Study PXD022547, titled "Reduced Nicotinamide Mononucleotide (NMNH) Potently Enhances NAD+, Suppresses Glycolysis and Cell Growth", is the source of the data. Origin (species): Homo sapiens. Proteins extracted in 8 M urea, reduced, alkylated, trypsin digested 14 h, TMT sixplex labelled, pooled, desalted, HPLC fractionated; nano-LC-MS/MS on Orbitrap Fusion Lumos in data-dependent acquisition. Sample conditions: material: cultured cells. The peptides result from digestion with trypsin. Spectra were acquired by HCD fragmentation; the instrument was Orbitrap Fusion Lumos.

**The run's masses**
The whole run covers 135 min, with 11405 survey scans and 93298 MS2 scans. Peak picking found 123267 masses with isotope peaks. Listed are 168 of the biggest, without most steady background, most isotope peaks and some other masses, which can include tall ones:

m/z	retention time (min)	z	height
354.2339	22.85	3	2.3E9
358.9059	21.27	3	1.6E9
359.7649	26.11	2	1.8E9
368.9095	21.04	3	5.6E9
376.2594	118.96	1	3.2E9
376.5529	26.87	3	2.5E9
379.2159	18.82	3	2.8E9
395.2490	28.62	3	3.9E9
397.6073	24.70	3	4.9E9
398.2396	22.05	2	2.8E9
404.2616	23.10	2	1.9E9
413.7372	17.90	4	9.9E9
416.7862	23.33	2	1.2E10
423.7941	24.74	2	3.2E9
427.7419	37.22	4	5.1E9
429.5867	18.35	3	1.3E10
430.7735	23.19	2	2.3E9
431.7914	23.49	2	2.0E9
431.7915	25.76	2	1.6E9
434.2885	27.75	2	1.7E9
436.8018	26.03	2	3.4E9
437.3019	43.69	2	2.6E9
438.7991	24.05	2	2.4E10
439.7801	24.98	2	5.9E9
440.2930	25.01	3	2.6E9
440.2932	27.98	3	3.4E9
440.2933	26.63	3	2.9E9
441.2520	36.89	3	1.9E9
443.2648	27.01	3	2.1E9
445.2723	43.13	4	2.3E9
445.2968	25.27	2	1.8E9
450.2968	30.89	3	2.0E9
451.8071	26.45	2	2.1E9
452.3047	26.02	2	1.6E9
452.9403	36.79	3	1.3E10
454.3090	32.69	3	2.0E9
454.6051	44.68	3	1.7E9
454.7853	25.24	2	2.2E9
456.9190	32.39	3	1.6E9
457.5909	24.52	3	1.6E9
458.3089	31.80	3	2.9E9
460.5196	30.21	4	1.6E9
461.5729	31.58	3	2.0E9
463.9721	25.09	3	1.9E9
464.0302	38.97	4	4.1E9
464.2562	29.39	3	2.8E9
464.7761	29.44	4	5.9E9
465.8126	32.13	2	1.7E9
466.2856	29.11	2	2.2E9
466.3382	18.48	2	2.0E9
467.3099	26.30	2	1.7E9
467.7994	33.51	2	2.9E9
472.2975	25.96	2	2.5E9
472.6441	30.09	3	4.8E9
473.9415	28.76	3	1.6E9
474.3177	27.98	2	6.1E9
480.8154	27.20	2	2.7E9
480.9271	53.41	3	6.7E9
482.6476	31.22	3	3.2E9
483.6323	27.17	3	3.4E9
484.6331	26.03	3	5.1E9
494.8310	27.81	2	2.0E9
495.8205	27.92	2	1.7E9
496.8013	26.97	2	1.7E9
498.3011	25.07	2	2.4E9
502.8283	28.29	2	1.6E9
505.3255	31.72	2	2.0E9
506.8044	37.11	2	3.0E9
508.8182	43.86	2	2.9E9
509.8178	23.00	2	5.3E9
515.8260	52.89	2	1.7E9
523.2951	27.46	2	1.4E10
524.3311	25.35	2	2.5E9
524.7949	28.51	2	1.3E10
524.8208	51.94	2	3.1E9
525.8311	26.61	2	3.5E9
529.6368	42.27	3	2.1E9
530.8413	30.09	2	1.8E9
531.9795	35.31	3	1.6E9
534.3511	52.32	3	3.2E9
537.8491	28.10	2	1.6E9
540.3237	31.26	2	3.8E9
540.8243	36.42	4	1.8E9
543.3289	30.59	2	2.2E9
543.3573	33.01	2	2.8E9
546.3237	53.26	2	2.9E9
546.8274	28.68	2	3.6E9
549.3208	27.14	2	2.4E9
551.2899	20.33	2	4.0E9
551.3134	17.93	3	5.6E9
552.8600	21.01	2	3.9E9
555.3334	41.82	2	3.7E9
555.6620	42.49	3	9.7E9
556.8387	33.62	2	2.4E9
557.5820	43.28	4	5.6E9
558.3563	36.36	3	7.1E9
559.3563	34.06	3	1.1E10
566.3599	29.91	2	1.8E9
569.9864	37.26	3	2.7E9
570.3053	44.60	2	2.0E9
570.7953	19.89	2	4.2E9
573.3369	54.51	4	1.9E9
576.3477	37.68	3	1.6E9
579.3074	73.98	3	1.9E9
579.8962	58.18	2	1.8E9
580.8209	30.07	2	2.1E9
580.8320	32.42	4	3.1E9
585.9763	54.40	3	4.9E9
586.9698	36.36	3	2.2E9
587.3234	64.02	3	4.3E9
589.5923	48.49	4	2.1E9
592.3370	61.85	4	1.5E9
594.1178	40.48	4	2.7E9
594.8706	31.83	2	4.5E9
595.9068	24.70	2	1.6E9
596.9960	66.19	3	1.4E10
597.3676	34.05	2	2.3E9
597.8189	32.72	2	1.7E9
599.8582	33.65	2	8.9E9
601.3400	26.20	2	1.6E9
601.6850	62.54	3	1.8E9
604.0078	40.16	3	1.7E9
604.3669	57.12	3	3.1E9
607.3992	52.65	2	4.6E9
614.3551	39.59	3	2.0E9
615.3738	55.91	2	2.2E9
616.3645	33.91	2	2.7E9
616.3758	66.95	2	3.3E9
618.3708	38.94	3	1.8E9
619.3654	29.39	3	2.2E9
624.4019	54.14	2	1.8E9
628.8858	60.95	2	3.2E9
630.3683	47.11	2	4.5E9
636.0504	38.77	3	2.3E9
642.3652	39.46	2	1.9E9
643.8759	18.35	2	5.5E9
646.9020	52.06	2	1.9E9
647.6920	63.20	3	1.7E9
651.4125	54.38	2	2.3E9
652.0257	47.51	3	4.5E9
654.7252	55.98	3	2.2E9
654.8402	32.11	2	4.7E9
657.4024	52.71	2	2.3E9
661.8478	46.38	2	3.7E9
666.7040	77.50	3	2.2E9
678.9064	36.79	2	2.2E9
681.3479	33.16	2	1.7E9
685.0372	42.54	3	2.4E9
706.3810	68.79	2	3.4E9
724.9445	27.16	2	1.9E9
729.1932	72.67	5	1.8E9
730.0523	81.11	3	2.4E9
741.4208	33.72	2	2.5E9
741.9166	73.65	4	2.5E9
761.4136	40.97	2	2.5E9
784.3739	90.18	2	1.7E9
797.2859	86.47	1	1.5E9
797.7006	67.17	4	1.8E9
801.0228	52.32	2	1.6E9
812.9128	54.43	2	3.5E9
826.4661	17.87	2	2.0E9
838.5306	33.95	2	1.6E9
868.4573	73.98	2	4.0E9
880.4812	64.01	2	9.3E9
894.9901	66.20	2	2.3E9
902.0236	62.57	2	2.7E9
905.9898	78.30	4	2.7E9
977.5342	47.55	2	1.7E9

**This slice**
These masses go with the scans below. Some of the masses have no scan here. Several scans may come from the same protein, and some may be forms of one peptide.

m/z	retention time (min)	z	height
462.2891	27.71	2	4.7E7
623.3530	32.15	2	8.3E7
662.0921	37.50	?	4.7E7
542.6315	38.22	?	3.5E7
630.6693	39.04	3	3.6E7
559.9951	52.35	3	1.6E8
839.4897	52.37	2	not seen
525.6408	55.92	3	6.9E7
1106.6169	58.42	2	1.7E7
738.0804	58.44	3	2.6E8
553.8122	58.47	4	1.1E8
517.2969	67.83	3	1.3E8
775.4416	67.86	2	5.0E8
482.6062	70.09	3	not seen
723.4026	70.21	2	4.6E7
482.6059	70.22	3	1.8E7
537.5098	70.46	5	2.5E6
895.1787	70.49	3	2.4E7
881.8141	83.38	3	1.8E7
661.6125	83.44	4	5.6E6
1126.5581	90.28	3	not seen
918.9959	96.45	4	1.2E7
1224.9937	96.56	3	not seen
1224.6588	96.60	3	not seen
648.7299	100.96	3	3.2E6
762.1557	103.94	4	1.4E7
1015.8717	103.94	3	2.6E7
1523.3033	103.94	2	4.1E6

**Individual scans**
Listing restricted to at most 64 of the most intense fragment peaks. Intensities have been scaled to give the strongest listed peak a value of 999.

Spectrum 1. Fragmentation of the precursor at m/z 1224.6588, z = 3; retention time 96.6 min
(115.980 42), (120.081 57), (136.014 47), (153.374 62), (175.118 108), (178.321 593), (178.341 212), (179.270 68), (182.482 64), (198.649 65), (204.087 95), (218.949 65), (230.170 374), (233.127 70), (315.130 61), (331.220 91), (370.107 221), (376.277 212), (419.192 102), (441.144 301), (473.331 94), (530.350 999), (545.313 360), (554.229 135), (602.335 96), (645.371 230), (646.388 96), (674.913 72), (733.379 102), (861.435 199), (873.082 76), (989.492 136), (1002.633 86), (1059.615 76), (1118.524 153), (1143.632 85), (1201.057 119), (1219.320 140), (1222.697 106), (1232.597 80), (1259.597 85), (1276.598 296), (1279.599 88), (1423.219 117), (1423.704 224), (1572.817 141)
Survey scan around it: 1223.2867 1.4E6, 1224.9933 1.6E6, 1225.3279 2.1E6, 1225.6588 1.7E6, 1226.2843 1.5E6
Proposed sequence: (+229.16)-TVDGMQQEGTPYTGILYAGIMLTK(+229.16)N(+0.98)GPK(+229.16)
Conf.: 0.90
Source protein: Trifunctional purine biosynthetic protein adenosine-3 (GART, P22102)
Peak identities: 230.170 is cleaved tag, 315.130 is internal-QEG, 331.220 is b1, 376.277 is y1, 419.192 is internal-GTPY, 473.331 is y2, 530.350 is y3, 545.313 is b3, 602.335 is b4, 645.371 is y4, 733.379 is b5, 861.435 is b6, 989.492 is b7, 1002.633 is y5, 1059.615 is y16-H2O 2+, 1118.524 is b8, 1259.597 is b10-NH3, 1276.598 is b10

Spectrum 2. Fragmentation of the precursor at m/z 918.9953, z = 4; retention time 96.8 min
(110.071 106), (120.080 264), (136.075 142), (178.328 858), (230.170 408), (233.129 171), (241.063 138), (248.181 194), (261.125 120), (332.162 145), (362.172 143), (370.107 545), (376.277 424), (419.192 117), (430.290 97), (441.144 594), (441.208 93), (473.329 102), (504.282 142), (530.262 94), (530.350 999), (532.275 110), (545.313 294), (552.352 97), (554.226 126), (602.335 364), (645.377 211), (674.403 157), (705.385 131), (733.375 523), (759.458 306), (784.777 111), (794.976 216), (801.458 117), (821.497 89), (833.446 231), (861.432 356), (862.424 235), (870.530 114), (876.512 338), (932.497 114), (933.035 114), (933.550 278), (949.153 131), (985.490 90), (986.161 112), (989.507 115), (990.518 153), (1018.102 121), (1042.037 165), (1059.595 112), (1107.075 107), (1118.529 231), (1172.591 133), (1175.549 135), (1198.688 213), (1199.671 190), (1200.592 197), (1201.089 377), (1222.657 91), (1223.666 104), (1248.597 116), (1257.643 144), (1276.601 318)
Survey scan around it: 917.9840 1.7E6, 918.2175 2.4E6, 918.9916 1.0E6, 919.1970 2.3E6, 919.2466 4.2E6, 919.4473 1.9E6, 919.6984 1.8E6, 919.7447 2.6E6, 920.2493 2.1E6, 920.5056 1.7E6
Proposed sequence: (+229.16)-TVDGMQQEGTPYTGILYAGIMLTK(+229.16)N(+0.98)GPK(+229.16) via the M+1 peak
Conf.: 0.90
Source protein: Trifunctional purine biosynthetic protein adenosine-3 (GART, P22102)
Peak identities: 136.075 is Y immonium, 230.170 is cleaved tag, 233.129 is internal-PY-CO, 261.125 is internal-PY, 362.172 is internal-TPY, 376.277 is y1, 419.192 is internal-GTPY, 430.290 is b2, 473.329 is y2, 530.350 is y3, 532.275 is internal-PYTGI, 545.313 is b3, 552.352 is y6 2+, 602.335 is b4, 645.377 is y4, 674.403 is y8 2+, 705.385 is a5, 733.375 is b5, 759.458 is y10 2+, 794.976 is y11 2+, 861.432 is b6, 876.512 is y12 2+, 989.507 is b7, 990.518 is b7 isotope, 1018.102 is y15 2+, 1118.529 is b8, 1175.549 is b9, 1198.688 is y18 2+, 1276.601 is b10

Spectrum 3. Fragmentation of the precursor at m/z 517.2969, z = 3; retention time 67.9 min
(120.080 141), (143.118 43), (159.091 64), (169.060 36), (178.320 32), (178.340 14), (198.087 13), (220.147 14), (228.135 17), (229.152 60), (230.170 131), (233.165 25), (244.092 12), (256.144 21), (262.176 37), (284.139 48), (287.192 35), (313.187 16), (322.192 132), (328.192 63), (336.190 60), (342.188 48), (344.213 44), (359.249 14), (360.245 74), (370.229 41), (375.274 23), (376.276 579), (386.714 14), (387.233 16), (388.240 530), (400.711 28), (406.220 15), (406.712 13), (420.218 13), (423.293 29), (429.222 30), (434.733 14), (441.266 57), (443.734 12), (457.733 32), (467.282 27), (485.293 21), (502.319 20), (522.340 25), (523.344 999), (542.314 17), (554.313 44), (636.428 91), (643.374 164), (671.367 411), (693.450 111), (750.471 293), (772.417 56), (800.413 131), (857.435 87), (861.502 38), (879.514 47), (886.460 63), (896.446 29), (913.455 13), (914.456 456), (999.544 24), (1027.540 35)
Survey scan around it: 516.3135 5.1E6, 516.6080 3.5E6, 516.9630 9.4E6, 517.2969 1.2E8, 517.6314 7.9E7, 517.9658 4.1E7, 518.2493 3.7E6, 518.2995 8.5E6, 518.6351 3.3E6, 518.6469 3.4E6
Proposed sequence: (+229.16)-GTPWEGGLFK(+229.16)
Conf.: 0.99
Source protein: SUMO-conjugating enzyme UBC9 (UBE2I, P63279)
Peak identities: 120.080 is F immonium, 159.091 is W immonium, 228.135 is internal-GGL, 230.170 is cleaved tag, 244.092 is internal-EGG, 256.144 is internal-PW-CO, 262.176 is y2 2+, 284.139 is internal-PW, 287.192 is b1, 359.249 is y1-NH3, 360.245 is a2, 370.229 is b2-H2O, 376.276 is y1, 388.240 is b2, 467.282 is b3-H2O, 485.293 is b3, 523.344 is y2, 636.428 is y3, 643.374 is a4, 671.367 is b4, 693.450 is y4, 750.471 is y5, 772.417 is a5, 800.413 is b5, 857.435 is b6, 861.502 is y6-H2O, 879.514 is y6, 886.460 is a7, 896.446 is b7-H2O, 914.456 is b7, 999.544 is a8, 1027.540 is b8

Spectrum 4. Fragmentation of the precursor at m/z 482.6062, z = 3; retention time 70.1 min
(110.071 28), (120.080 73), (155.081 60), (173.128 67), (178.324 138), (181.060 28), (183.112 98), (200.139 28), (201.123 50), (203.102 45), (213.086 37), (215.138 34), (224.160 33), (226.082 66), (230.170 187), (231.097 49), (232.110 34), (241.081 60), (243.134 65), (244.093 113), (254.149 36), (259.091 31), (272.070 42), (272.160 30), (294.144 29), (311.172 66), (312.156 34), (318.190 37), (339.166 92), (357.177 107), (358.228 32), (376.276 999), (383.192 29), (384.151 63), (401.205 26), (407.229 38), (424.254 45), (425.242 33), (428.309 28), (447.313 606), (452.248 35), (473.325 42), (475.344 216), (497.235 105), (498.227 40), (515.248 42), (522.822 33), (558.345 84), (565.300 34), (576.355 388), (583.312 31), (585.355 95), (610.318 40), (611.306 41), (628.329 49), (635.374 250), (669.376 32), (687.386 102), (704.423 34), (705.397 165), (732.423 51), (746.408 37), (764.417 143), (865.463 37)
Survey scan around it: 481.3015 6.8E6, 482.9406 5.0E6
Proposed sequence: ENLISALEEAK(+229.16)
Conf.: 0.99
Source protein: Trifunctional purine biosynthetic protein adenosine-3 (GART, P22102)
Peak identities: 173.128 is internal-IS-CO, 183.112 is internal-IS-H2O, 201.123 is internal-IS, 215.138 is internal-LE-CO, 224.160 is y2 2+, 226.082 is b2-H2O, 230.170 is cleaved tag, 231.097 is internal-EE-CO, 241.081 is internal-EE-H2O, 243.134 is internal-LE, 244.093 is b2, 254.149 is internal-ISA-H2O, 259.091 is internal-EE, 272.160 is internal-ISA, 339.166 is b3-H2O, 357.177 is b3, 376.276 is y1, 401.205 is internal-SALE, 447.313 is y2, 452.248 is b4-H2O, 558.345 is y3-H2O, 576.355 is y3, 610.318 is b6-H2O, 611.306 is b6-NH3, 628.329 is b6, 687.386 is y4-H2O, 705.397 is y4

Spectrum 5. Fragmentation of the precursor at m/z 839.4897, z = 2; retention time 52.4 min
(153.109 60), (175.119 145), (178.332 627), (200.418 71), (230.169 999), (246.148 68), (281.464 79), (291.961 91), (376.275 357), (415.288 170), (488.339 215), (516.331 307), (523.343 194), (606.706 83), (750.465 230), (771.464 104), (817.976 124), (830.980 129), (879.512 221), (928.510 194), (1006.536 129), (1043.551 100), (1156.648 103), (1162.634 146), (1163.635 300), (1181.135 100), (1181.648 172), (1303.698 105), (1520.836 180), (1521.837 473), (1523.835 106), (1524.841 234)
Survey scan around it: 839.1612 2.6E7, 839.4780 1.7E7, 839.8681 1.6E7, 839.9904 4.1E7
Relative to scan 3, this peptide measures about 128.10 Da heavier. Shared peaks include scan 3's y1, y2, y5 and y6. Moved by the same mass: scan 3's b1 to 415.288 (b2 here), b2 to 516.331 (b3 here), b5 to 928.510 (b6 here).
Proposed sequence: K(+229.16)GTPWEGGLFK(+229.16)
Conf.: 0.80
Alternatives: (+229.16)-KGTPWEGGLFK(+229.16) [0.10]
The doubt is over which residue is modified.
Source protein: SUMO-conjugating enzyme UBC9 (UBE2I, P63279)
Peak identities, taking the likeliest candidate: 230.169 is cleaved tag, 376.275 is y1, 415.288 is b2, 488.339 is a3, 516.331 is b3, 523.343 is y2, 750.465 is y5, 830.980 is parent-NH3 2+, 879.512 is y6, 928.510 is b6, 1162.634 is y8, 1303.698 is y10-NH3

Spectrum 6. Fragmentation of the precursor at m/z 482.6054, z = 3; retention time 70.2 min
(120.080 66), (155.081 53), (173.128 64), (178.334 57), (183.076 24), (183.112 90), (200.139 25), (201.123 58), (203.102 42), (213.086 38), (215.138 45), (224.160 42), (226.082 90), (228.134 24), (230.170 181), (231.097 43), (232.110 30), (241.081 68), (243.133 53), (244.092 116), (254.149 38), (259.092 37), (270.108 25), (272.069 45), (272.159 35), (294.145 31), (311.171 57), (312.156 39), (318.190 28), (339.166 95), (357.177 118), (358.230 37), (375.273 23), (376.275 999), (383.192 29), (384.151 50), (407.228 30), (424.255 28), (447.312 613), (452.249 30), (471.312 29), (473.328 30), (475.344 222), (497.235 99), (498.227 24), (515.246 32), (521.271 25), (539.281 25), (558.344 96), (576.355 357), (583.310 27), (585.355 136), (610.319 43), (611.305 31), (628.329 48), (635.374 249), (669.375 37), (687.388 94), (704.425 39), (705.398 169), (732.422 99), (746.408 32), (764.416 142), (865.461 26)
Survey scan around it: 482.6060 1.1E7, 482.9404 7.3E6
The same precursor as scan 4 and at about the same time. Recurring here: scan 4's b2, b3, b6, y1, y2, y2 2+, y3 and y4.
Proposed sequence: ENLISALEEAK(+229.16)
Conf.: 0.99
Source protein: Trifunctional purine biosynthetic protein adenosine-3 (GART, P22102)
Peak identities: 173.128 is internal-IS-CO, 183.112 is internal-IS-H2O, 200.139 is internal-NL-CO, 201.123 is internal-IS, 215.138 is internal-LE-CO, 224.160 is y2 2+, 226.082 is b2-H2O, 228.134 is internal-NL, 230.170 is cleaved tag, 231.097 is internal-EE-CO, 241.081 is internal-EE-H2O, 243.133 is internal-LE, 244.092 is b2, 254.149 is internal-ISA-H2O, 259.092 is internal-EE, 272.159 is internal-ISA, 339.166 is b3-H2O, 357.177 is b3, 376.275 is y1, 447.312 is y2, 452.249 is b4-H2O, 539.281 is b5-H2O, 558.344 is y3-H2O, 576.355 is y3, 610.319 is b6-H2O, 611.305 is b6-NH3, 628.329 is b6, 687.388 is y4-H2O, 705.398 is y4

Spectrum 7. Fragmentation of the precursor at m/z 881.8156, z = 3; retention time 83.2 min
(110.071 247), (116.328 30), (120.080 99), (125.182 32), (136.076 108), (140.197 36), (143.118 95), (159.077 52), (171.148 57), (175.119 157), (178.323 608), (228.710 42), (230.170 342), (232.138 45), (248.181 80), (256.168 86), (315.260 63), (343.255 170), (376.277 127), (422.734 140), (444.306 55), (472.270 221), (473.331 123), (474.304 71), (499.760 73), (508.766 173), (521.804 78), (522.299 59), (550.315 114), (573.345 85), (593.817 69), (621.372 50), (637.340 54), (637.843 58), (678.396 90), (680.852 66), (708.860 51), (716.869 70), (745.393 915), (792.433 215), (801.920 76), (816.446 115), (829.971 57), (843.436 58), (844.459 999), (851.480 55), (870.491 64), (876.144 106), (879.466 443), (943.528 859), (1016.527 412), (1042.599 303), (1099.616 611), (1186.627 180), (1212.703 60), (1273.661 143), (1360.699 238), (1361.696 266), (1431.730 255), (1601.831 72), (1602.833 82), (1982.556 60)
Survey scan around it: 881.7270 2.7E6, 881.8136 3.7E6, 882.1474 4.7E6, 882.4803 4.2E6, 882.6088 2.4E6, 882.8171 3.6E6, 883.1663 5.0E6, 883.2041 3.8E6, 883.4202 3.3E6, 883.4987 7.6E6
Proposed sequence: (+229.16)-ITEGDVVVGIASSGLHSNGFSLVR
Conf.: 0.99
Source protein: Trifunctional purine biosynthetic protein adenosine-3 (GART, P22102)
Peak identities: 110.071 is H immonium, 120.080 is F immonium, 159.077 is internal-AS, 175.119 is y1, 230.170 is cleaved tag, 256.168 is internal-VVG, 315.260 is a1, 343.255 is b1, 444.306 is b2, 474.304 is y4, 499.760 is y9-H2O 2+, 508.766 is y9 2+, 573.345 is b3, 593.817 is y11 2+, 621.372 is y5, 637.340 is y12 2+, 637.843 is y12 2+ isotope, 678.396 is y6, 680.852 is y13 2+, 745.393 is b5, 792.433 is y7, 844.459 is b6, 876.144 is parent-NH3 3+, 879.466 is y8, 943.528 is b7, 1016.527 is y9, 1042.599 is b8, 1099.616 is b9, 1186.627 is y11, 1212.703 is b10, 1273.661 is y12, 1360.699 is y13, 1361.696 is y13 isotope, 1431.730 is y14, 1601.831 is y16, 1602.833 is y16 isotope

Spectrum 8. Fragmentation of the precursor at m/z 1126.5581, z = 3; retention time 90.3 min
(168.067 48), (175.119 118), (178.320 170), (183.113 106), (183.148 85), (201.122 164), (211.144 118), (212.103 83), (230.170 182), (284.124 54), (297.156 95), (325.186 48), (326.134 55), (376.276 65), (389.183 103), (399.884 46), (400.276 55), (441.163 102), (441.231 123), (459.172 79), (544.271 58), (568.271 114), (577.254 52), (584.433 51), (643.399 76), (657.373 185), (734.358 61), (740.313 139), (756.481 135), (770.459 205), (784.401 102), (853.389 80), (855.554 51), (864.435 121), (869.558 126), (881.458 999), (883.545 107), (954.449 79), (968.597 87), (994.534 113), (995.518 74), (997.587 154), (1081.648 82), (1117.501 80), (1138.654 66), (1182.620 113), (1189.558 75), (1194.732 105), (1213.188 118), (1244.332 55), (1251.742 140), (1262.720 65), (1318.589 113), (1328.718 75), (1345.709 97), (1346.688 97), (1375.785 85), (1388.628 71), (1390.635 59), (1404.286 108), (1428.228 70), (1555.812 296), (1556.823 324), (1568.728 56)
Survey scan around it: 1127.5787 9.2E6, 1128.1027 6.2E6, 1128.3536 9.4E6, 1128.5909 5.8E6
Proposed sequence: (+229.16)-GIQELLNEPNIQDPAQAEAYTIYC(+57.02)QNR
Conf.: 0.90
Source protein: SUMO-conjugating enzyme UBC9 (UBE2I, P63279)
Peak identities: 175.119 is y1, 230.170 is cleaved tag, 400.276 is b2, 577.254 is y4, 657.373 is b4, 740.313 is y5, 770.459 is b5, 853.389 is y6, 855.554 is a6, 883.545 is b6, 954.449 is y7, 997.587 is b7, 1117.501 is y8, 1388.628 is y11

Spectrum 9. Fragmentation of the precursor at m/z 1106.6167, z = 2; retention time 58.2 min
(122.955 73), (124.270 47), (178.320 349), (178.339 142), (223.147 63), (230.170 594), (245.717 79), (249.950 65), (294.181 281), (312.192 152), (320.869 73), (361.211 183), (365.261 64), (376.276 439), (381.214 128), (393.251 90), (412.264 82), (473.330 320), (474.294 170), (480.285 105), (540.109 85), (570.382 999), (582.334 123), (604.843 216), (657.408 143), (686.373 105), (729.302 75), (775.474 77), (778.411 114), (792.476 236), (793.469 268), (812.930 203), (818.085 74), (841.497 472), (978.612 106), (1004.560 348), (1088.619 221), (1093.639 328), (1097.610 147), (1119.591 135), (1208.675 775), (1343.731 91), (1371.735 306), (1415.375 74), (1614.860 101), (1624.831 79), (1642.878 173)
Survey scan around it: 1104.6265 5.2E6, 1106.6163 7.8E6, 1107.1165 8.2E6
Proposed sequence: (+229.16)-MLFK(+229.16)DDYPSSPPK(+229.16)
Conf.: 0.99
Source protein: SUMO-conjugating enzyme UBC9 (UBE2I, P63279)
Peak identities: 230.170 is cleaved tag, 361.211 is b1, 376.276 is y1, 473.330 is y2, 474.294 is b2, 570.382 is y3, 604.843 is b6 2+, 657.408 is y4, 686.373 is b7 2+, 778.411 is b9 2+, 812.930 is b10-H2O 2+, 841.497 is y6, 978.612 is b4, 1004.560 is y7, 1093.639 is b5, 1097.610 is parent-H2O 2+, 1119.591 is y8, 1208.675 is b6, 1371.735 is b7, 1614.860 is a10, 1624.831 is b10-H2O, 1642.878 is b10

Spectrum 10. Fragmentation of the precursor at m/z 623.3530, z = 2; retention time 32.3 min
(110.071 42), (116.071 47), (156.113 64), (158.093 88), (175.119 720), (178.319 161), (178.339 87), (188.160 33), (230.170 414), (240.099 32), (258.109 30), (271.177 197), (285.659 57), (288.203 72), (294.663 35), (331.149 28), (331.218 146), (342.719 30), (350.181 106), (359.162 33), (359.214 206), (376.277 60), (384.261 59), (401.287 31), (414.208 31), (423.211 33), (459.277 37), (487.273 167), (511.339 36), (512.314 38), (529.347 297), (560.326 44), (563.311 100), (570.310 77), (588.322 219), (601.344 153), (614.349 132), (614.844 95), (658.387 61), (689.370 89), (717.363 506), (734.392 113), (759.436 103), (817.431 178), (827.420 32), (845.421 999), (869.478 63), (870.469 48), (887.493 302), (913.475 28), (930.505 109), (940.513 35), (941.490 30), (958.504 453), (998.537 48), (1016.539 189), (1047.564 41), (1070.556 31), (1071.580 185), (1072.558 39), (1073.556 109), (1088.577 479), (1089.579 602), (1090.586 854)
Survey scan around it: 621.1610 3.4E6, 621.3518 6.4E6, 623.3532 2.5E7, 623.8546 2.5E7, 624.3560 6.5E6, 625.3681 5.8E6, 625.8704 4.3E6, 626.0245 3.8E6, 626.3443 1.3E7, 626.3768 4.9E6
Proposed sequence: (+229.16)-EQTEQILR
Conf.: 0.99
Source protein: Trifunctional purine biosynthetic protein adenosine-3 (GART, P22102)
Peak identities: 158.093 is y1-NH3, 175.119 is y1, 230.170 is cleaved tag, 240.099 is internal-EQ-H2O, 258.109 is internal-EQ, 271.177 is y2-NH3, 288.203 is y2, 331.218 is a1, 359.214 is b1, 384.261 is y3-NH3, 401.287 is y3, 459.277 is a2, 487.273 is b2, 511.339 is y4-H2O, 512.314 is y4-NH3, 529.347 is y4, 560.326 is a3, 570.310 is b3-H2O, 588.322 is b3, 614.349 is parent-H2O 2+, 614.844 is parent-NH3 2+, 658.387 is y5, 689.370 is a4, 717.363 is b4, 759.436 is y6, 817.431 is a5, 845.421 is b5, 869.478 is y7-H2O, 870.469 is y7-NH3, 887.493 is y7, 930.505 is a6, 958.504 is b6, 1071.580 is b7

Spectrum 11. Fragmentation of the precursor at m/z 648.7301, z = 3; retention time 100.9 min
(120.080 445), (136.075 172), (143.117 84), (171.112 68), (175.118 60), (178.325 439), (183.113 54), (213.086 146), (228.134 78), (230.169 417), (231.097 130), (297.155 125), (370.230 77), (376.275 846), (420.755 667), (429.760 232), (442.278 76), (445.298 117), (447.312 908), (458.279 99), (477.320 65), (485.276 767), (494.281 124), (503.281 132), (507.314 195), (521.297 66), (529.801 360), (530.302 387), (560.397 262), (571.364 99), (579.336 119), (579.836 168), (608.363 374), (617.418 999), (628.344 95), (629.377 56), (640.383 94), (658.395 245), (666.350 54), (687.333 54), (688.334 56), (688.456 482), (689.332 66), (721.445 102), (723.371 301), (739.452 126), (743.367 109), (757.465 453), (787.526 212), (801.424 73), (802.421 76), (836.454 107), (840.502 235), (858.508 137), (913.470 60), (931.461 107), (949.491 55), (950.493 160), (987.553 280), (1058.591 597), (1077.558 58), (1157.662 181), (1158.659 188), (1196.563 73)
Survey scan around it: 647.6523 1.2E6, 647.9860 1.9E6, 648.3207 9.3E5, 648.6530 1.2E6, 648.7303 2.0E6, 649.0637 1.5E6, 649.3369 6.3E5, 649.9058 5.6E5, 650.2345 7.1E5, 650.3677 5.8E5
Proposed sequence: (+229.16)-LDLSVTEAVVAGIAK(+229.16)
Conf.: 0.99
Source protein: Trifunctional purine biosynthetic protein adenosine-3 (GART, P22102)
Peak identities: 143.117 is internal-AV-CO, 171.112 is internal-AV, 213.086 is internal-TE-H2O, 228.134 is internal-VAG, 230.169 is cleaved tag, 231.097 is internal-TE, 376.275 is y1, 447.312 is y2, 458.279 is b2, 560.397 is y3, 571.364 is b3, 617.418 is y4, 640.383 is b4-H2O, 658.395 is b4, 688.456 is y5, 739.452 is b5-H2O, 757.465 is b5, 787.526 is y6, 840.502 is b6-H2O, 858.508 is b6, 987.553 is b7, 1058.591 is b8, 1157.662 is b9, 1158.659 is b9 isotope

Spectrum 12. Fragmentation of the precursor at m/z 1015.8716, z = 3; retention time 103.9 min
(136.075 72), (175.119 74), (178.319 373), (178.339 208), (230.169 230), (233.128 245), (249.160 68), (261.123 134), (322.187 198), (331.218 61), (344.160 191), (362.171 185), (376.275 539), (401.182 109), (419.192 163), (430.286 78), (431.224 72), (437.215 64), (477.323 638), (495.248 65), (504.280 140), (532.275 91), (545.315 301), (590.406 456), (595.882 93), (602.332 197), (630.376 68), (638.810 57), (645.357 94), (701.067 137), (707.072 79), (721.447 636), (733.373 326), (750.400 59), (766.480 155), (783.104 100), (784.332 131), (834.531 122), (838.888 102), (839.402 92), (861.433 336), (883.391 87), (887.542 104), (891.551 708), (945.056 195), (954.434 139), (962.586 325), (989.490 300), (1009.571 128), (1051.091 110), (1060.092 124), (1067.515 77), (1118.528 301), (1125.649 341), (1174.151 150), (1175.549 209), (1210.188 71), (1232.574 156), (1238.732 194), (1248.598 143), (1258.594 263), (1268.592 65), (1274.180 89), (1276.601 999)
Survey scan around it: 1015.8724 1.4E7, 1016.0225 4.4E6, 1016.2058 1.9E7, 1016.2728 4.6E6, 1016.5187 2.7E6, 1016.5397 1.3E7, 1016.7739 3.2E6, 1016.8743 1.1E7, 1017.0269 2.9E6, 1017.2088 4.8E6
Compared with scan 1, the neutral mass is about 626.36 Da lighter. Shared peaks include that scan's b3, b4, b5, b6, b7, b8, b10 and y1.
Proposed sequence: (+229.16)-TVDGMQQEGTPYTGILYAGIMLTK(+229.16)
Conf.: 0.99
Source protein: Trifunctional purine biosynthetic protein adenosine-3 (GART, P22102)
Peak identities: 136.075 is Y immonium, 230.169 is cleaved tag, 233.128 is internal-PY-CO, 261.123 is internal-PY, 331.218 is b1, 344.160 is internal-TPY-H2O, 362.171 is internal-TPY, 376.275 is y1, 419.192 is internal-GTPY, 430.286 is b2, 477.323 is y2, 532.275 is internal-PYTGI, 545.315 is b3, 590.406 is y3, 602.332 is b4, 645.357 is internal-PYTGIL, 721.447 is y4, 733.373 is b5, 834.531 is y5, 861.433 is b6, 891.551 is y6, 962.586 is y7, 989.490 is b7, 1118.528 is b8, 1125.649 is y8, 1175.549 is b9, 1238.732 is y9, 1248.598 is a10, 1258.594 is b10-H2O, 1276.601 is b10

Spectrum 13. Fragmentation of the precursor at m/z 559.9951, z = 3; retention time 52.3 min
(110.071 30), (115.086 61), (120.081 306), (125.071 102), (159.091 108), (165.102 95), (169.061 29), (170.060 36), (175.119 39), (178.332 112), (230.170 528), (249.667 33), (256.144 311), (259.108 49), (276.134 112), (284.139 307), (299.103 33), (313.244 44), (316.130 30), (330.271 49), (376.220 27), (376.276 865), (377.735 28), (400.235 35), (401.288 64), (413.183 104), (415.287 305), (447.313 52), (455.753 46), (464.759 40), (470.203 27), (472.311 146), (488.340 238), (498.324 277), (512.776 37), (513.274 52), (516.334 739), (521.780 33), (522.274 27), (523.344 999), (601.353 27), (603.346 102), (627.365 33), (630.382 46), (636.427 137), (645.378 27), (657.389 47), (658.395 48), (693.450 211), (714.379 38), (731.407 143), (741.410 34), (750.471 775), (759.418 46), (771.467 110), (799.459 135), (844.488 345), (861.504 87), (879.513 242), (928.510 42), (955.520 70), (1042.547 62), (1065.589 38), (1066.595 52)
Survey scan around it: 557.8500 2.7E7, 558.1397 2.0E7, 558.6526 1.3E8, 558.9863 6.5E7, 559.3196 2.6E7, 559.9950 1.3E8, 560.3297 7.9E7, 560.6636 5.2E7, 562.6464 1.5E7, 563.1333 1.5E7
Compared with scan 3, the neutral mass is about 128.09 Da heavier. Shared peaks include that scan's y1, y2, y3, y4, y5 and y6. Moved by the same mass: scan 3's b1 to 415.287 (b2 here), b2 to 516.334 (b3 here), b4 to 799.459 (b5 here), b5 to 928.510 (b6 here), b7 to 1042.547 (b8 here).
Proposed sequence: K(+229.16)GTPWEGGLFK(+229.16)
Conf.: 0.95
Alternatives: (+229.16)-KGTPWEGGLFK(+229.16) [0.05]
The doubt is over which residue is modified.
Source protein: SUMO-conjugating enzyme UBC9 (UBE2I, P63279)
Peak identities, taking the likeliest candidate: 120.081 is F immonium, 159.091 is W immonium, 230.170 is cleaved tag, 249.667 is b3-H2O 2+, 256.144 is internal-PW-CO, 284.139 is internal-PW, 316.130 is internal-WE, 330.271 is a1, 376.276 is y1, 400.235 is b5 2+, 413.183 is internal-PWE, 415.287 is b2, 455.753 is b6-H2O 2+, 464.759 is b6 2+, 470.203 is internal-PWEG, 488.340 is a3, 498.324 is b3-H2O, 512.776 is b8-H2O 2+, 516.334 is b3, 521.780 is b8 2+, 523.344 is y2, 636.427 is y3, 693.450 is y4, 750.471 is y5, 771.467 is a5, 799.459 is b5, 861.504 is y6-H2O, 879.513 is y6, 928.510 is b6, 1042.547 is b8, 1065.589 is y7

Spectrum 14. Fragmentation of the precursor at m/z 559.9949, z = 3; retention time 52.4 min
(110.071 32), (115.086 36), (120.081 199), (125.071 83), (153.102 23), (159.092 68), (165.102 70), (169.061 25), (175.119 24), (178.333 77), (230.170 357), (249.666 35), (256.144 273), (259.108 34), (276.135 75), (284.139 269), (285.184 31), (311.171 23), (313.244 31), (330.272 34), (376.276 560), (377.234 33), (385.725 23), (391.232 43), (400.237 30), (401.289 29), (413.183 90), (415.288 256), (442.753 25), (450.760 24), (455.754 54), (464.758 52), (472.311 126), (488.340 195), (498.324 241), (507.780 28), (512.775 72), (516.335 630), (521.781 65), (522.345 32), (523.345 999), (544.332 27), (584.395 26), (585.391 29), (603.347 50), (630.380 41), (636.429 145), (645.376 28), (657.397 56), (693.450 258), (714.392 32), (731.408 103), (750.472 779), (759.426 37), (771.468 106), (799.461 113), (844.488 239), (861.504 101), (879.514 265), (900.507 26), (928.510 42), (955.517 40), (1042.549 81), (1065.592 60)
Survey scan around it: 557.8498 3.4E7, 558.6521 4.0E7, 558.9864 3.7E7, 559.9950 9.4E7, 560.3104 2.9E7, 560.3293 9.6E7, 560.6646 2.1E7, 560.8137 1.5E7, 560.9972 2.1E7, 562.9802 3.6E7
The same precursor as scan 13 and at about the same time. Shared peaks include scan 13's b8 2+, y1, y2, y3, y4, y5, y6 and y7.
Proposed sequence: K(+229.16)GTPWEGGLFK(+229.16)
Conf.: 0.90
Alternatives: (+229.16)-KGTPWEGGLFK(+229.16) [0.10]
The doubt is over which residue is modified.
Source protein: SUMO-conjugating enzyme UBC9 (UBE2I, P63279)
Peak identities, taking the likeliest candidate: 120.081 is F immonium, 159.092 is W immonium, 230.170 is cleaved tag, 249.666 is b3-H2O 2+, 256.144 is internal-PW-CO, 284.139 is internal-PW, 330.272 is a1, 376.276 is y1, 391.232 is b5-H2O 2+, 400.237 is b5 2+, 413.183 is internal-PWE, 415.288 is b2, 455.754 is b6-H2O 2+, 464.758 is b6 2+, 488.340 is a3, 498.324 is b3-H2O, 512.775 is b8-H2O 2+, 516.335 is b3, 521.781 is b8 2+, 523.345 is y2, 636.429 is y3, 693.450 is y4, 750.472 is y5, 771.468 is a5, 799.461 is b5, 861.504 is y6-H2O, 879.514 is y6, 928.510 is b6, 1042.549 is b8, 1065.592 is y7

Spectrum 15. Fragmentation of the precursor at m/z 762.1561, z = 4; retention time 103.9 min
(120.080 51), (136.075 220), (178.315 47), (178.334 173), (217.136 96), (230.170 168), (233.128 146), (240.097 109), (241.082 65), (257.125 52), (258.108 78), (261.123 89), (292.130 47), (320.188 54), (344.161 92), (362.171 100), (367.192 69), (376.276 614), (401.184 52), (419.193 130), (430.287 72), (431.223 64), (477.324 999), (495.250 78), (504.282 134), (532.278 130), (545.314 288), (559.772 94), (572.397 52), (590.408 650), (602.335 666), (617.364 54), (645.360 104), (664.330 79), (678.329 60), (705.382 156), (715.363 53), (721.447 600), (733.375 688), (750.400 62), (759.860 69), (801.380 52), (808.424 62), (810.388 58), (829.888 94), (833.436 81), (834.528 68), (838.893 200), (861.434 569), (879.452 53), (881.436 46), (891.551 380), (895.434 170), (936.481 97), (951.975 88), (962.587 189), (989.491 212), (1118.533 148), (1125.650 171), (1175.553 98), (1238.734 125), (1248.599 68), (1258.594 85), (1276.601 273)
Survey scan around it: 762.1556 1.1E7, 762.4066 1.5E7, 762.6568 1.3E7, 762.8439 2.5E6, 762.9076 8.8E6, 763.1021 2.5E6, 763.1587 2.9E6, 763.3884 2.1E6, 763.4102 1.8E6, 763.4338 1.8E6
The same neutral mass as scan 12, in a different charge state and at about the same time. The peaks in common include scan 12's y2, y3, y4, y5, y6, y7, y8 and y9.
Proposed sequence: (+229.16)-TVDGMQQEGTPYTGILYAGIMLTK(+229.16)
Conf.: 0.99
Source protein: Trifunctional purine biosynthetic protein adenosine-3 (GART, P22102)
Peak identities: 136.075 is Y immonium, 230.170 is cleaved tag, 233.128 is internal-PY-CO, 240.097 is internal-QE-H2O, 257.125 is internal-QQ, 258.108 is internal-QE, 261.123 is internal-PY, 292.130 is internal-YAG, 344.161 is internal-TPY-H2O, 362.171 is internal-TPY, 376.276 is y1, 419.193 is internal-GTPY, 430.287 is b2, 477.324 is y2, 532.278 is internal-PYTGI, 545.314 is b3, 572.397 is y3-H2O, 590.408 is y3, 602.335 is b4, 645.360 is internal-PYTGIL, 705.382 is a5, 715.363 is b5-H2O, 721.447 is y4, 733.375 is b5, 833.436 is a6, 834.528 is y5, 861.434 is b6, 891.551 is y6, 962.587 is y7, 989.491 is b7, 1118.533 is b8, 1125.650 is y8, 1175.553 is b9, 1238.734 is y9, 1258.594 is b10-H2O, 1276.601 is b10

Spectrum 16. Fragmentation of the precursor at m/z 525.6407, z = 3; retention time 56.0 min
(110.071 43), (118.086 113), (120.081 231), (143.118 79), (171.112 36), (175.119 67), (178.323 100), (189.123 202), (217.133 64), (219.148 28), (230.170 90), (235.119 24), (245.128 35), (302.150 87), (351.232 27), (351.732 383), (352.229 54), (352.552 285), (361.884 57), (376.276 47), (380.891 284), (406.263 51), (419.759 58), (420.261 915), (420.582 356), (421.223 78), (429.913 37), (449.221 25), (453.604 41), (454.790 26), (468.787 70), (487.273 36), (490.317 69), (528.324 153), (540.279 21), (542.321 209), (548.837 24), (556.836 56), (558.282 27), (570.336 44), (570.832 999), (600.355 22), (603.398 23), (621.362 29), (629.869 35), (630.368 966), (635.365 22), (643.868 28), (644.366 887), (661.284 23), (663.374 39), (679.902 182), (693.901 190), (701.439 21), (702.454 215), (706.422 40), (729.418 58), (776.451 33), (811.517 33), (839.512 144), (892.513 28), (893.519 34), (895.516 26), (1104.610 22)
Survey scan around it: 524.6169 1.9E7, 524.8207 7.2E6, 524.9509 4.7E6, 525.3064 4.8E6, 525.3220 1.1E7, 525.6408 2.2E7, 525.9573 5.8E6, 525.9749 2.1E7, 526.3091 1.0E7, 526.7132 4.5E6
Proposed sequence: (+229.16)-K(+229.16)DHPFGFVAV
Conf.: 0.99
Source protein: SUMO-conjugating enzyme UBC9 (UBE2I, P63279)
Peak identities: 110.071 is H immonium, 118.086 is y1, 120.081 is F immonium, 171.112 is y2-H2O, 189.123 is y2, 217.133 is internal-PF-CO, 230.170 is cleaved tag, 235.119 is internal-HP, 245.128 is internal-PF, 302.150 is internal-PFG, 351.732 is b2 2+, 420.261 is b3 2+, 449.221 is internal-PFGF, 468.787 is b4 2+, 542.321 is b5 2+, 570.832 is b6 2+, 635.365 is b7-H2O 2+, 644.366 is b7 2+, 693.901 is b8 2+, 702.454 is b2, 729.418 is b9 2+, 811.517 is a3, 839.512 is b3

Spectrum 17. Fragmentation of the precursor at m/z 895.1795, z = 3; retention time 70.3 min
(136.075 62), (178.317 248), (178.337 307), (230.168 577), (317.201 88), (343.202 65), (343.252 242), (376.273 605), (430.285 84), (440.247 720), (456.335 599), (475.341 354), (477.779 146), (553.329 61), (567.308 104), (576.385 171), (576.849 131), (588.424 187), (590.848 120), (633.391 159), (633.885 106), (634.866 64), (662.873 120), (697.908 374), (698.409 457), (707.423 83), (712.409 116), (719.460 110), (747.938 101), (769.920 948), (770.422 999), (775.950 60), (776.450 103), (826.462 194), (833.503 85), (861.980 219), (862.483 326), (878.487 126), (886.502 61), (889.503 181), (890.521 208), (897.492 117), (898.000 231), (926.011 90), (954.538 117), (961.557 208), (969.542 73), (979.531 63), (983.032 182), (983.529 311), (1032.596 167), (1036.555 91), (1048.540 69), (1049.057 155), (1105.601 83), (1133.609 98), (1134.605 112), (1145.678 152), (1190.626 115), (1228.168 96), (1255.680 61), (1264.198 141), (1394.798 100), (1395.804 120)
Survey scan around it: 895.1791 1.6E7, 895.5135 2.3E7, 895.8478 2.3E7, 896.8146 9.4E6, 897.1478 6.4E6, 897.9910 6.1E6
Proposed sequence: (+229.16)-SLTYK(+229.16)ESGVDIAAGNMLVK(+229.16)
Conf.: 0.99
Source protein: Trifunctional purine biosynthetic protein adenosine-3 (GART, P22102)
Peak identities: 136.075 is Y immonium, 230.168 is cleaved tag, 317.201 is b1, 376.273 is y1, 430.285 is b2, 475.341 is y2, 588.424 is y3, 590.848 is b6 2+, 662.873 is b8 2+, 712.409 is b9 2+, 719.460 is y4, 769.920 is b10 2+, 770.422 is b10 2+ isotope, 826.462 is b11 2+, 833.503 is y5, 861.980 is b12 2+, 862.483 is b12 2+ isotope, 889.503 is parent-NH3 3+, 890.521 is y6, 897.492 is b13 2+, 898.000 is b13 2+ isotope, 926.011 is b14 2+, 961.557 is y7, 983.032 is b15 2+, 983.529 is b15 2+ isotope, 1032.596 is y8, 1048.540 is b16 2+, 1145.678 is y9
Probably mixed in: (+229.16)-AALRPTDVVLEVGPGTGNMTVK(+229.16), 3+, precursor 895.18. Ions: 576.385 is y3, 707.423 is y4, 878.487 is y6, 979.531 is y7, 1036.555 is y8, 1133.609 is y9, 1190.626 is y10, 1394.798 is b11

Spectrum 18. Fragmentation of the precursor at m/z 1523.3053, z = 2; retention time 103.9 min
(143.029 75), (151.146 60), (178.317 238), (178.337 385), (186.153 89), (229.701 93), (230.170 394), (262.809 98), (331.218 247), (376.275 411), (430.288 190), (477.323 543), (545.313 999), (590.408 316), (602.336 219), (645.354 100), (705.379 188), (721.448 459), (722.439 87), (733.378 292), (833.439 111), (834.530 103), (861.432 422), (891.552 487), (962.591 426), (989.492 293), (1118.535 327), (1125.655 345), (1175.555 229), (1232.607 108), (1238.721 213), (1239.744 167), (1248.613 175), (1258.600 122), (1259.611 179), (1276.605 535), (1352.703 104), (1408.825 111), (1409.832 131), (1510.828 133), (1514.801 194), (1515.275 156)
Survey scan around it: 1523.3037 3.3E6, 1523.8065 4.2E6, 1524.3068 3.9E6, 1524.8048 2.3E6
The same neutral mass as scan 15, at another charge and at about the same time. The peaks in common include scan 15's y1, y2, y3, y4, y5, y6, y7 and y8.
Proposed sequence: (+229.16)-TVDGMQQEGTPYTGILYAGIMLTK(+229.16)
Conf.: 0.99
Source protein: Trifunctional purine biosynthetic protein adenosine-3 (GART, P22102)
Peak identities: 230.170 is cleaved tag, 331.218 is b1, 376.275 is y1, 430.288 is b2, 477.323 is y2, 545.313 is b3, 590.408 is y3, 602.336 is b4, 705.379 is a5, 721.448 is y4, 733.378 is b5, 833.439 is a6, 834.530 is y5, 861.432 is b6, 891.552 is y6, 962.591 is y7, 989.492 is b7, 1118.535 is b8, 1125.655 is y8, 1175.555 is b9, 1248.613 is a10, 1258.600 is b10-H2O, 1259.611 is b10-H2O isotope, 1276.605 is b10, 1514.801 is parent-NH3 2+

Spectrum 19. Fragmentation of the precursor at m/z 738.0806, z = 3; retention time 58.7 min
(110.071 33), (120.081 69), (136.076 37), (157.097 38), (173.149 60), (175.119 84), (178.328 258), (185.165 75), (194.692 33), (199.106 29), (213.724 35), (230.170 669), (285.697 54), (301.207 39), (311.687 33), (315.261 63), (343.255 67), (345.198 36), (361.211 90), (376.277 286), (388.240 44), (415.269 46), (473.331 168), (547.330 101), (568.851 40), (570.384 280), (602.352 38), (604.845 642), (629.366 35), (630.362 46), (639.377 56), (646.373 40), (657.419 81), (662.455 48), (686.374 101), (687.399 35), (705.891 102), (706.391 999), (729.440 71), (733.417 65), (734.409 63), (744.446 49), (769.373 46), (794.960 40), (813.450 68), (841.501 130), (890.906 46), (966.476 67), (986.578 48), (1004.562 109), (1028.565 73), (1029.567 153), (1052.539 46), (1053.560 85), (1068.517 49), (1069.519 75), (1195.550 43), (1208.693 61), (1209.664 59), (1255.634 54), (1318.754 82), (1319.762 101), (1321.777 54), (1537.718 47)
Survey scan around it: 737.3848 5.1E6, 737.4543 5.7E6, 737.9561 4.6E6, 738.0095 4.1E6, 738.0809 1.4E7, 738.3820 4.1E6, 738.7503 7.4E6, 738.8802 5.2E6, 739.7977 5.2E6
The same neutral mass as scan 9, at another charge and at about the same time. The peaks in common include scan 9's b6 2+, b7 2+, y1, y2, y3, y4, y6 and y7.
Proposed sequence: (+229.16)-MLFK(+229.16)DDYPSSPPK(+229.16)
Conf.: 0.99
Source protein: SUMO-conjugating enzyme UBC9 (UBE2I, P63279)
Peak identities: 120.081 is F immonium, 136.076 is Y immonium, 230.170 is cleaved tag, 285.697 is y3 2+, 361.211 is b1, 376.277 is y1, 473.331 is y2, 547.330 is b5 2+, 570.384 is y3, 604.845 is b6 2+, 657.419 is y4, 686.374 is b7 2+, 744.446 is y5, 841.501 is y6, 1004.562 is y7, 1208.693 is b6

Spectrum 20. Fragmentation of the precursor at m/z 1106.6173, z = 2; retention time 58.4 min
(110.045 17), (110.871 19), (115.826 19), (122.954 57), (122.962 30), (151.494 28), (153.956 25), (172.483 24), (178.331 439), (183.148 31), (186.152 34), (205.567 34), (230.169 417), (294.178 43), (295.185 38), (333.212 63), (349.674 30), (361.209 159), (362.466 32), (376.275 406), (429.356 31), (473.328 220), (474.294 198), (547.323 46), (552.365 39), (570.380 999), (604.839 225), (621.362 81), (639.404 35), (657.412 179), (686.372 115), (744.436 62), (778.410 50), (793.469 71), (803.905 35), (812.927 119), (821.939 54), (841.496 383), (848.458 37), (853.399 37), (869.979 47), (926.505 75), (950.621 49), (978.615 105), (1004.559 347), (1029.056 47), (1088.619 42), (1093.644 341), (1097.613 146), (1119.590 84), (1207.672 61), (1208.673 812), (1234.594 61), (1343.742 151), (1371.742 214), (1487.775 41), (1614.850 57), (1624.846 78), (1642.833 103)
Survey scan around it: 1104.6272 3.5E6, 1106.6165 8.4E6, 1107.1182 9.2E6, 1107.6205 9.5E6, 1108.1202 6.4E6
Same neutral mass as scan 19, at another charge and at about the same time. Recurring here: scan 19's b7 2+, y1, y2, y3, y4, y5, y6 and y7.
Proposed sequence: (+229.16)-MLFK(+229.16)DDYPSSPPK(+229.16)
Conf.: 0.99
Source protein: SUMO-conjugating enzyme UBC9 (UBE2I, P63279)
Peak identities: 230.169 is cleaved tag, 333.212 is a1, 361.209 is b1, 376.275 is y1, 473.328 is y2, 474.294 is b2, 552.365 is y3-H2O, 570.380 is y3, 604.839 is b6 2+, 621.362 is b3, 639.404 is y4-H2O, 657.412 is y4, 686.372 is b7 2+, 744.436 is y5, 778.410 is b9 2+, 812.927 is b10-H2O 2+, 821.939 is b10 2+, 841.496 is y6, 869.979 is y11 2+, 926.505 is y12 2+, 950.621 is a4, 978.615 is b4, 1004.559 is y7, 1093.644 is b5, 1097.613 is parent-H2O 2+, 1119.590 is y8, 1208.673 is b6, 1343.742 is a7, 1371.742 is b7, 1624.846 is b10-H2O

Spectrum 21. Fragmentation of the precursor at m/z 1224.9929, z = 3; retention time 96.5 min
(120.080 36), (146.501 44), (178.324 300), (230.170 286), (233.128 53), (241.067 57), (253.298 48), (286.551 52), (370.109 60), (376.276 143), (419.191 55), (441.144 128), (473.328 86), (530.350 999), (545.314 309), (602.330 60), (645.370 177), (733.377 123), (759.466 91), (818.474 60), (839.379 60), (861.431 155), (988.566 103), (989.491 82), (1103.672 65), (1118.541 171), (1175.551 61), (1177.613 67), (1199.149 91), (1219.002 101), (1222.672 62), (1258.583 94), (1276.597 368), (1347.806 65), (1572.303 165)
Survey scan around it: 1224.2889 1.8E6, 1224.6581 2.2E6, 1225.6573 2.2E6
Proposed sequence: (+229.16)-TVDGMQQEGTPYTGILYAGIMLTK(+229.16)N(+0.98)GPK(+229.16) via the M+1 peak
Conf.: 0.90
Source protein: Trifunctional purine biosynthetic protein adenosine-3 (GART, P22102)
Peak identities: 230.170 is cleaved tag, 376.276 is y1, 419.191 is internal-GTPY, 473.328 is y2, 530.350 is y3, 545.314 is b3, 602.330 is b4, 645.370 is y4, 733.377 is b5, 759.466 is y10 2+, 861.431 is b6, 989.491 is b7, 1103.672 is y6, 1118.541 is b8, 1175.551 is b9, 1219.002 is parent-NH3 3+, 1258.583 is b10-H2O, 1276.597 is b10, 1347.806 is y8

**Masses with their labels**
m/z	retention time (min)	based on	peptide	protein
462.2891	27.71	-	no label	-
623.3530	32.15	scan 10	(+229.16)-EQTEQILR	GART
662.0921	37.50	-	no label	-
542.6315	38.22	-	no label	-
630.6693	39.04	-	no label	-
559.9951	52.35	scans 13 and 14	K(+229.16)GTPWEGGLFK(+229.16) (site uncertain)	UBE2I
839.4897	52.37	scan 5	K(+229.16)GTPWEGGLFK(+229.16) (site uncertain)	UBE2I
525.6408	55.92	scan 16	(+229.16)-K(+229.16)DHPFGFVAV	UBE2I
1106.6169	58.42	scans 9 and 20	(+229.16)-MLFK(+229.16)DDYPSSPPK(+229.16)	UBE2I
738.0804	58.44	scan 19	(+229.16)-MLFK(+229.16)DDYPSSPPK(+229.16)	UBE2I
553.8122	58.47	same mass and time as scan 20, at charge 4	(+229.16)-MLFK(+229.16)DDYPSSPPK(+229.16)	UBE2I
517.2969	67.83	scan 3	(+229.16)-GTPWEGGLFK(+229.16)	UBE2I
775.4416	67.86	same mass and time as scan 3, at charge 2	(+229.16)-GTPWEGGLFK(+229.16)	UBE2I
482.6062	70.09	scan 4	ENLISALEEAK(+229.16)	GART
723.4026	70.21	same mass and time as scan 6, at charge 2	ENLISALEEAK(+229.16)	GART
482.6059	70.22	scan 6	ENLISALEEAK(+229.16)	GART
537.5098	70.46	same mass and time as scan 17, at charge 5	(+229.16)-SLTYK(+229.16)ESGVDIAAGNMLVK(+229.16)	GART
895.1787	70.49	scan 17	(+229.16)-SLTYK(+229.16)ESGVDIAAGNMLVK(+229.16)	GART
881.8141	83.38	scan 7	(+229.16)-ITEGDVVVGIASSGLHSNGFSLVR	GART
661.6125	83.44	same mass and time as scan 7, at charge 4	(+229.16)-ITEGDVVVGIASSGLHSNGFSLVR	GART
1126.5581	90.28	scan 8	(+229.16)-GIQELLNEPNIQDPAQAEAYTIYC(+57.02)QNR	UBE2I
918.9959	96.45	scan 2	(+229.16)-TVDGMQQEGTPYTGILYAGIMLTK(+229.16)N(+0.98)GPK(+229.16) via the M+1 peak	GART
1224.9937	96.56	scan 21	(+229.16)-TVDGMQQEGTPYTGILYAGIMLTK(+229.16)N(+0.98)GPK(+229.16) via the M+1 peak	GART
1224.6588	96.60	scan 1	(+229.16)-TVDGMQQEGTPYTGILYAGIMLTK(+229.16)N(+0.98)GPK(+229.16)	GART
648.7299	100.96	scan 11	(+229.16)-LDLSVTEAVVAGIAK(+229.16)	GART
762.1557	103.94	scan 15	(+229.16)-TVDGMQQEGTPYTGILYAGIMLTK(+229.16)	GART
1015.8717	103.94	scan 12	(+229.16)-TVDGMQQEGTPYTGILYAGIMLTK(+229.16)	GART
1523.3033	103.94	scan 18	(+229.16)-TVDGMQQEGTPYTGILYAGIMLTK(+229.16)	GART

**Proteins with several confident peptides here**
- Scans 1, 2, 4, 6, 7, 10, 11, 12, 15, 17, 18 and 21: 7 peptides of Trifunctional purine biosynthetic protein adenosine-3 (GART, P22102). These scans cover residues 258-285, 394-404, 434-452, 543-557, 605-628 and 744-751 of its 1010 residues.
- Scans 3, 5, 8, 9, 13, 14, 16, 19 and 20: 5 peptides of SUMO-conjugating enzyme UBC9 (UBE2I, P63279). These scans cover residues 18-27, 49-59, 62-74 and 115-141 of its 158 residues.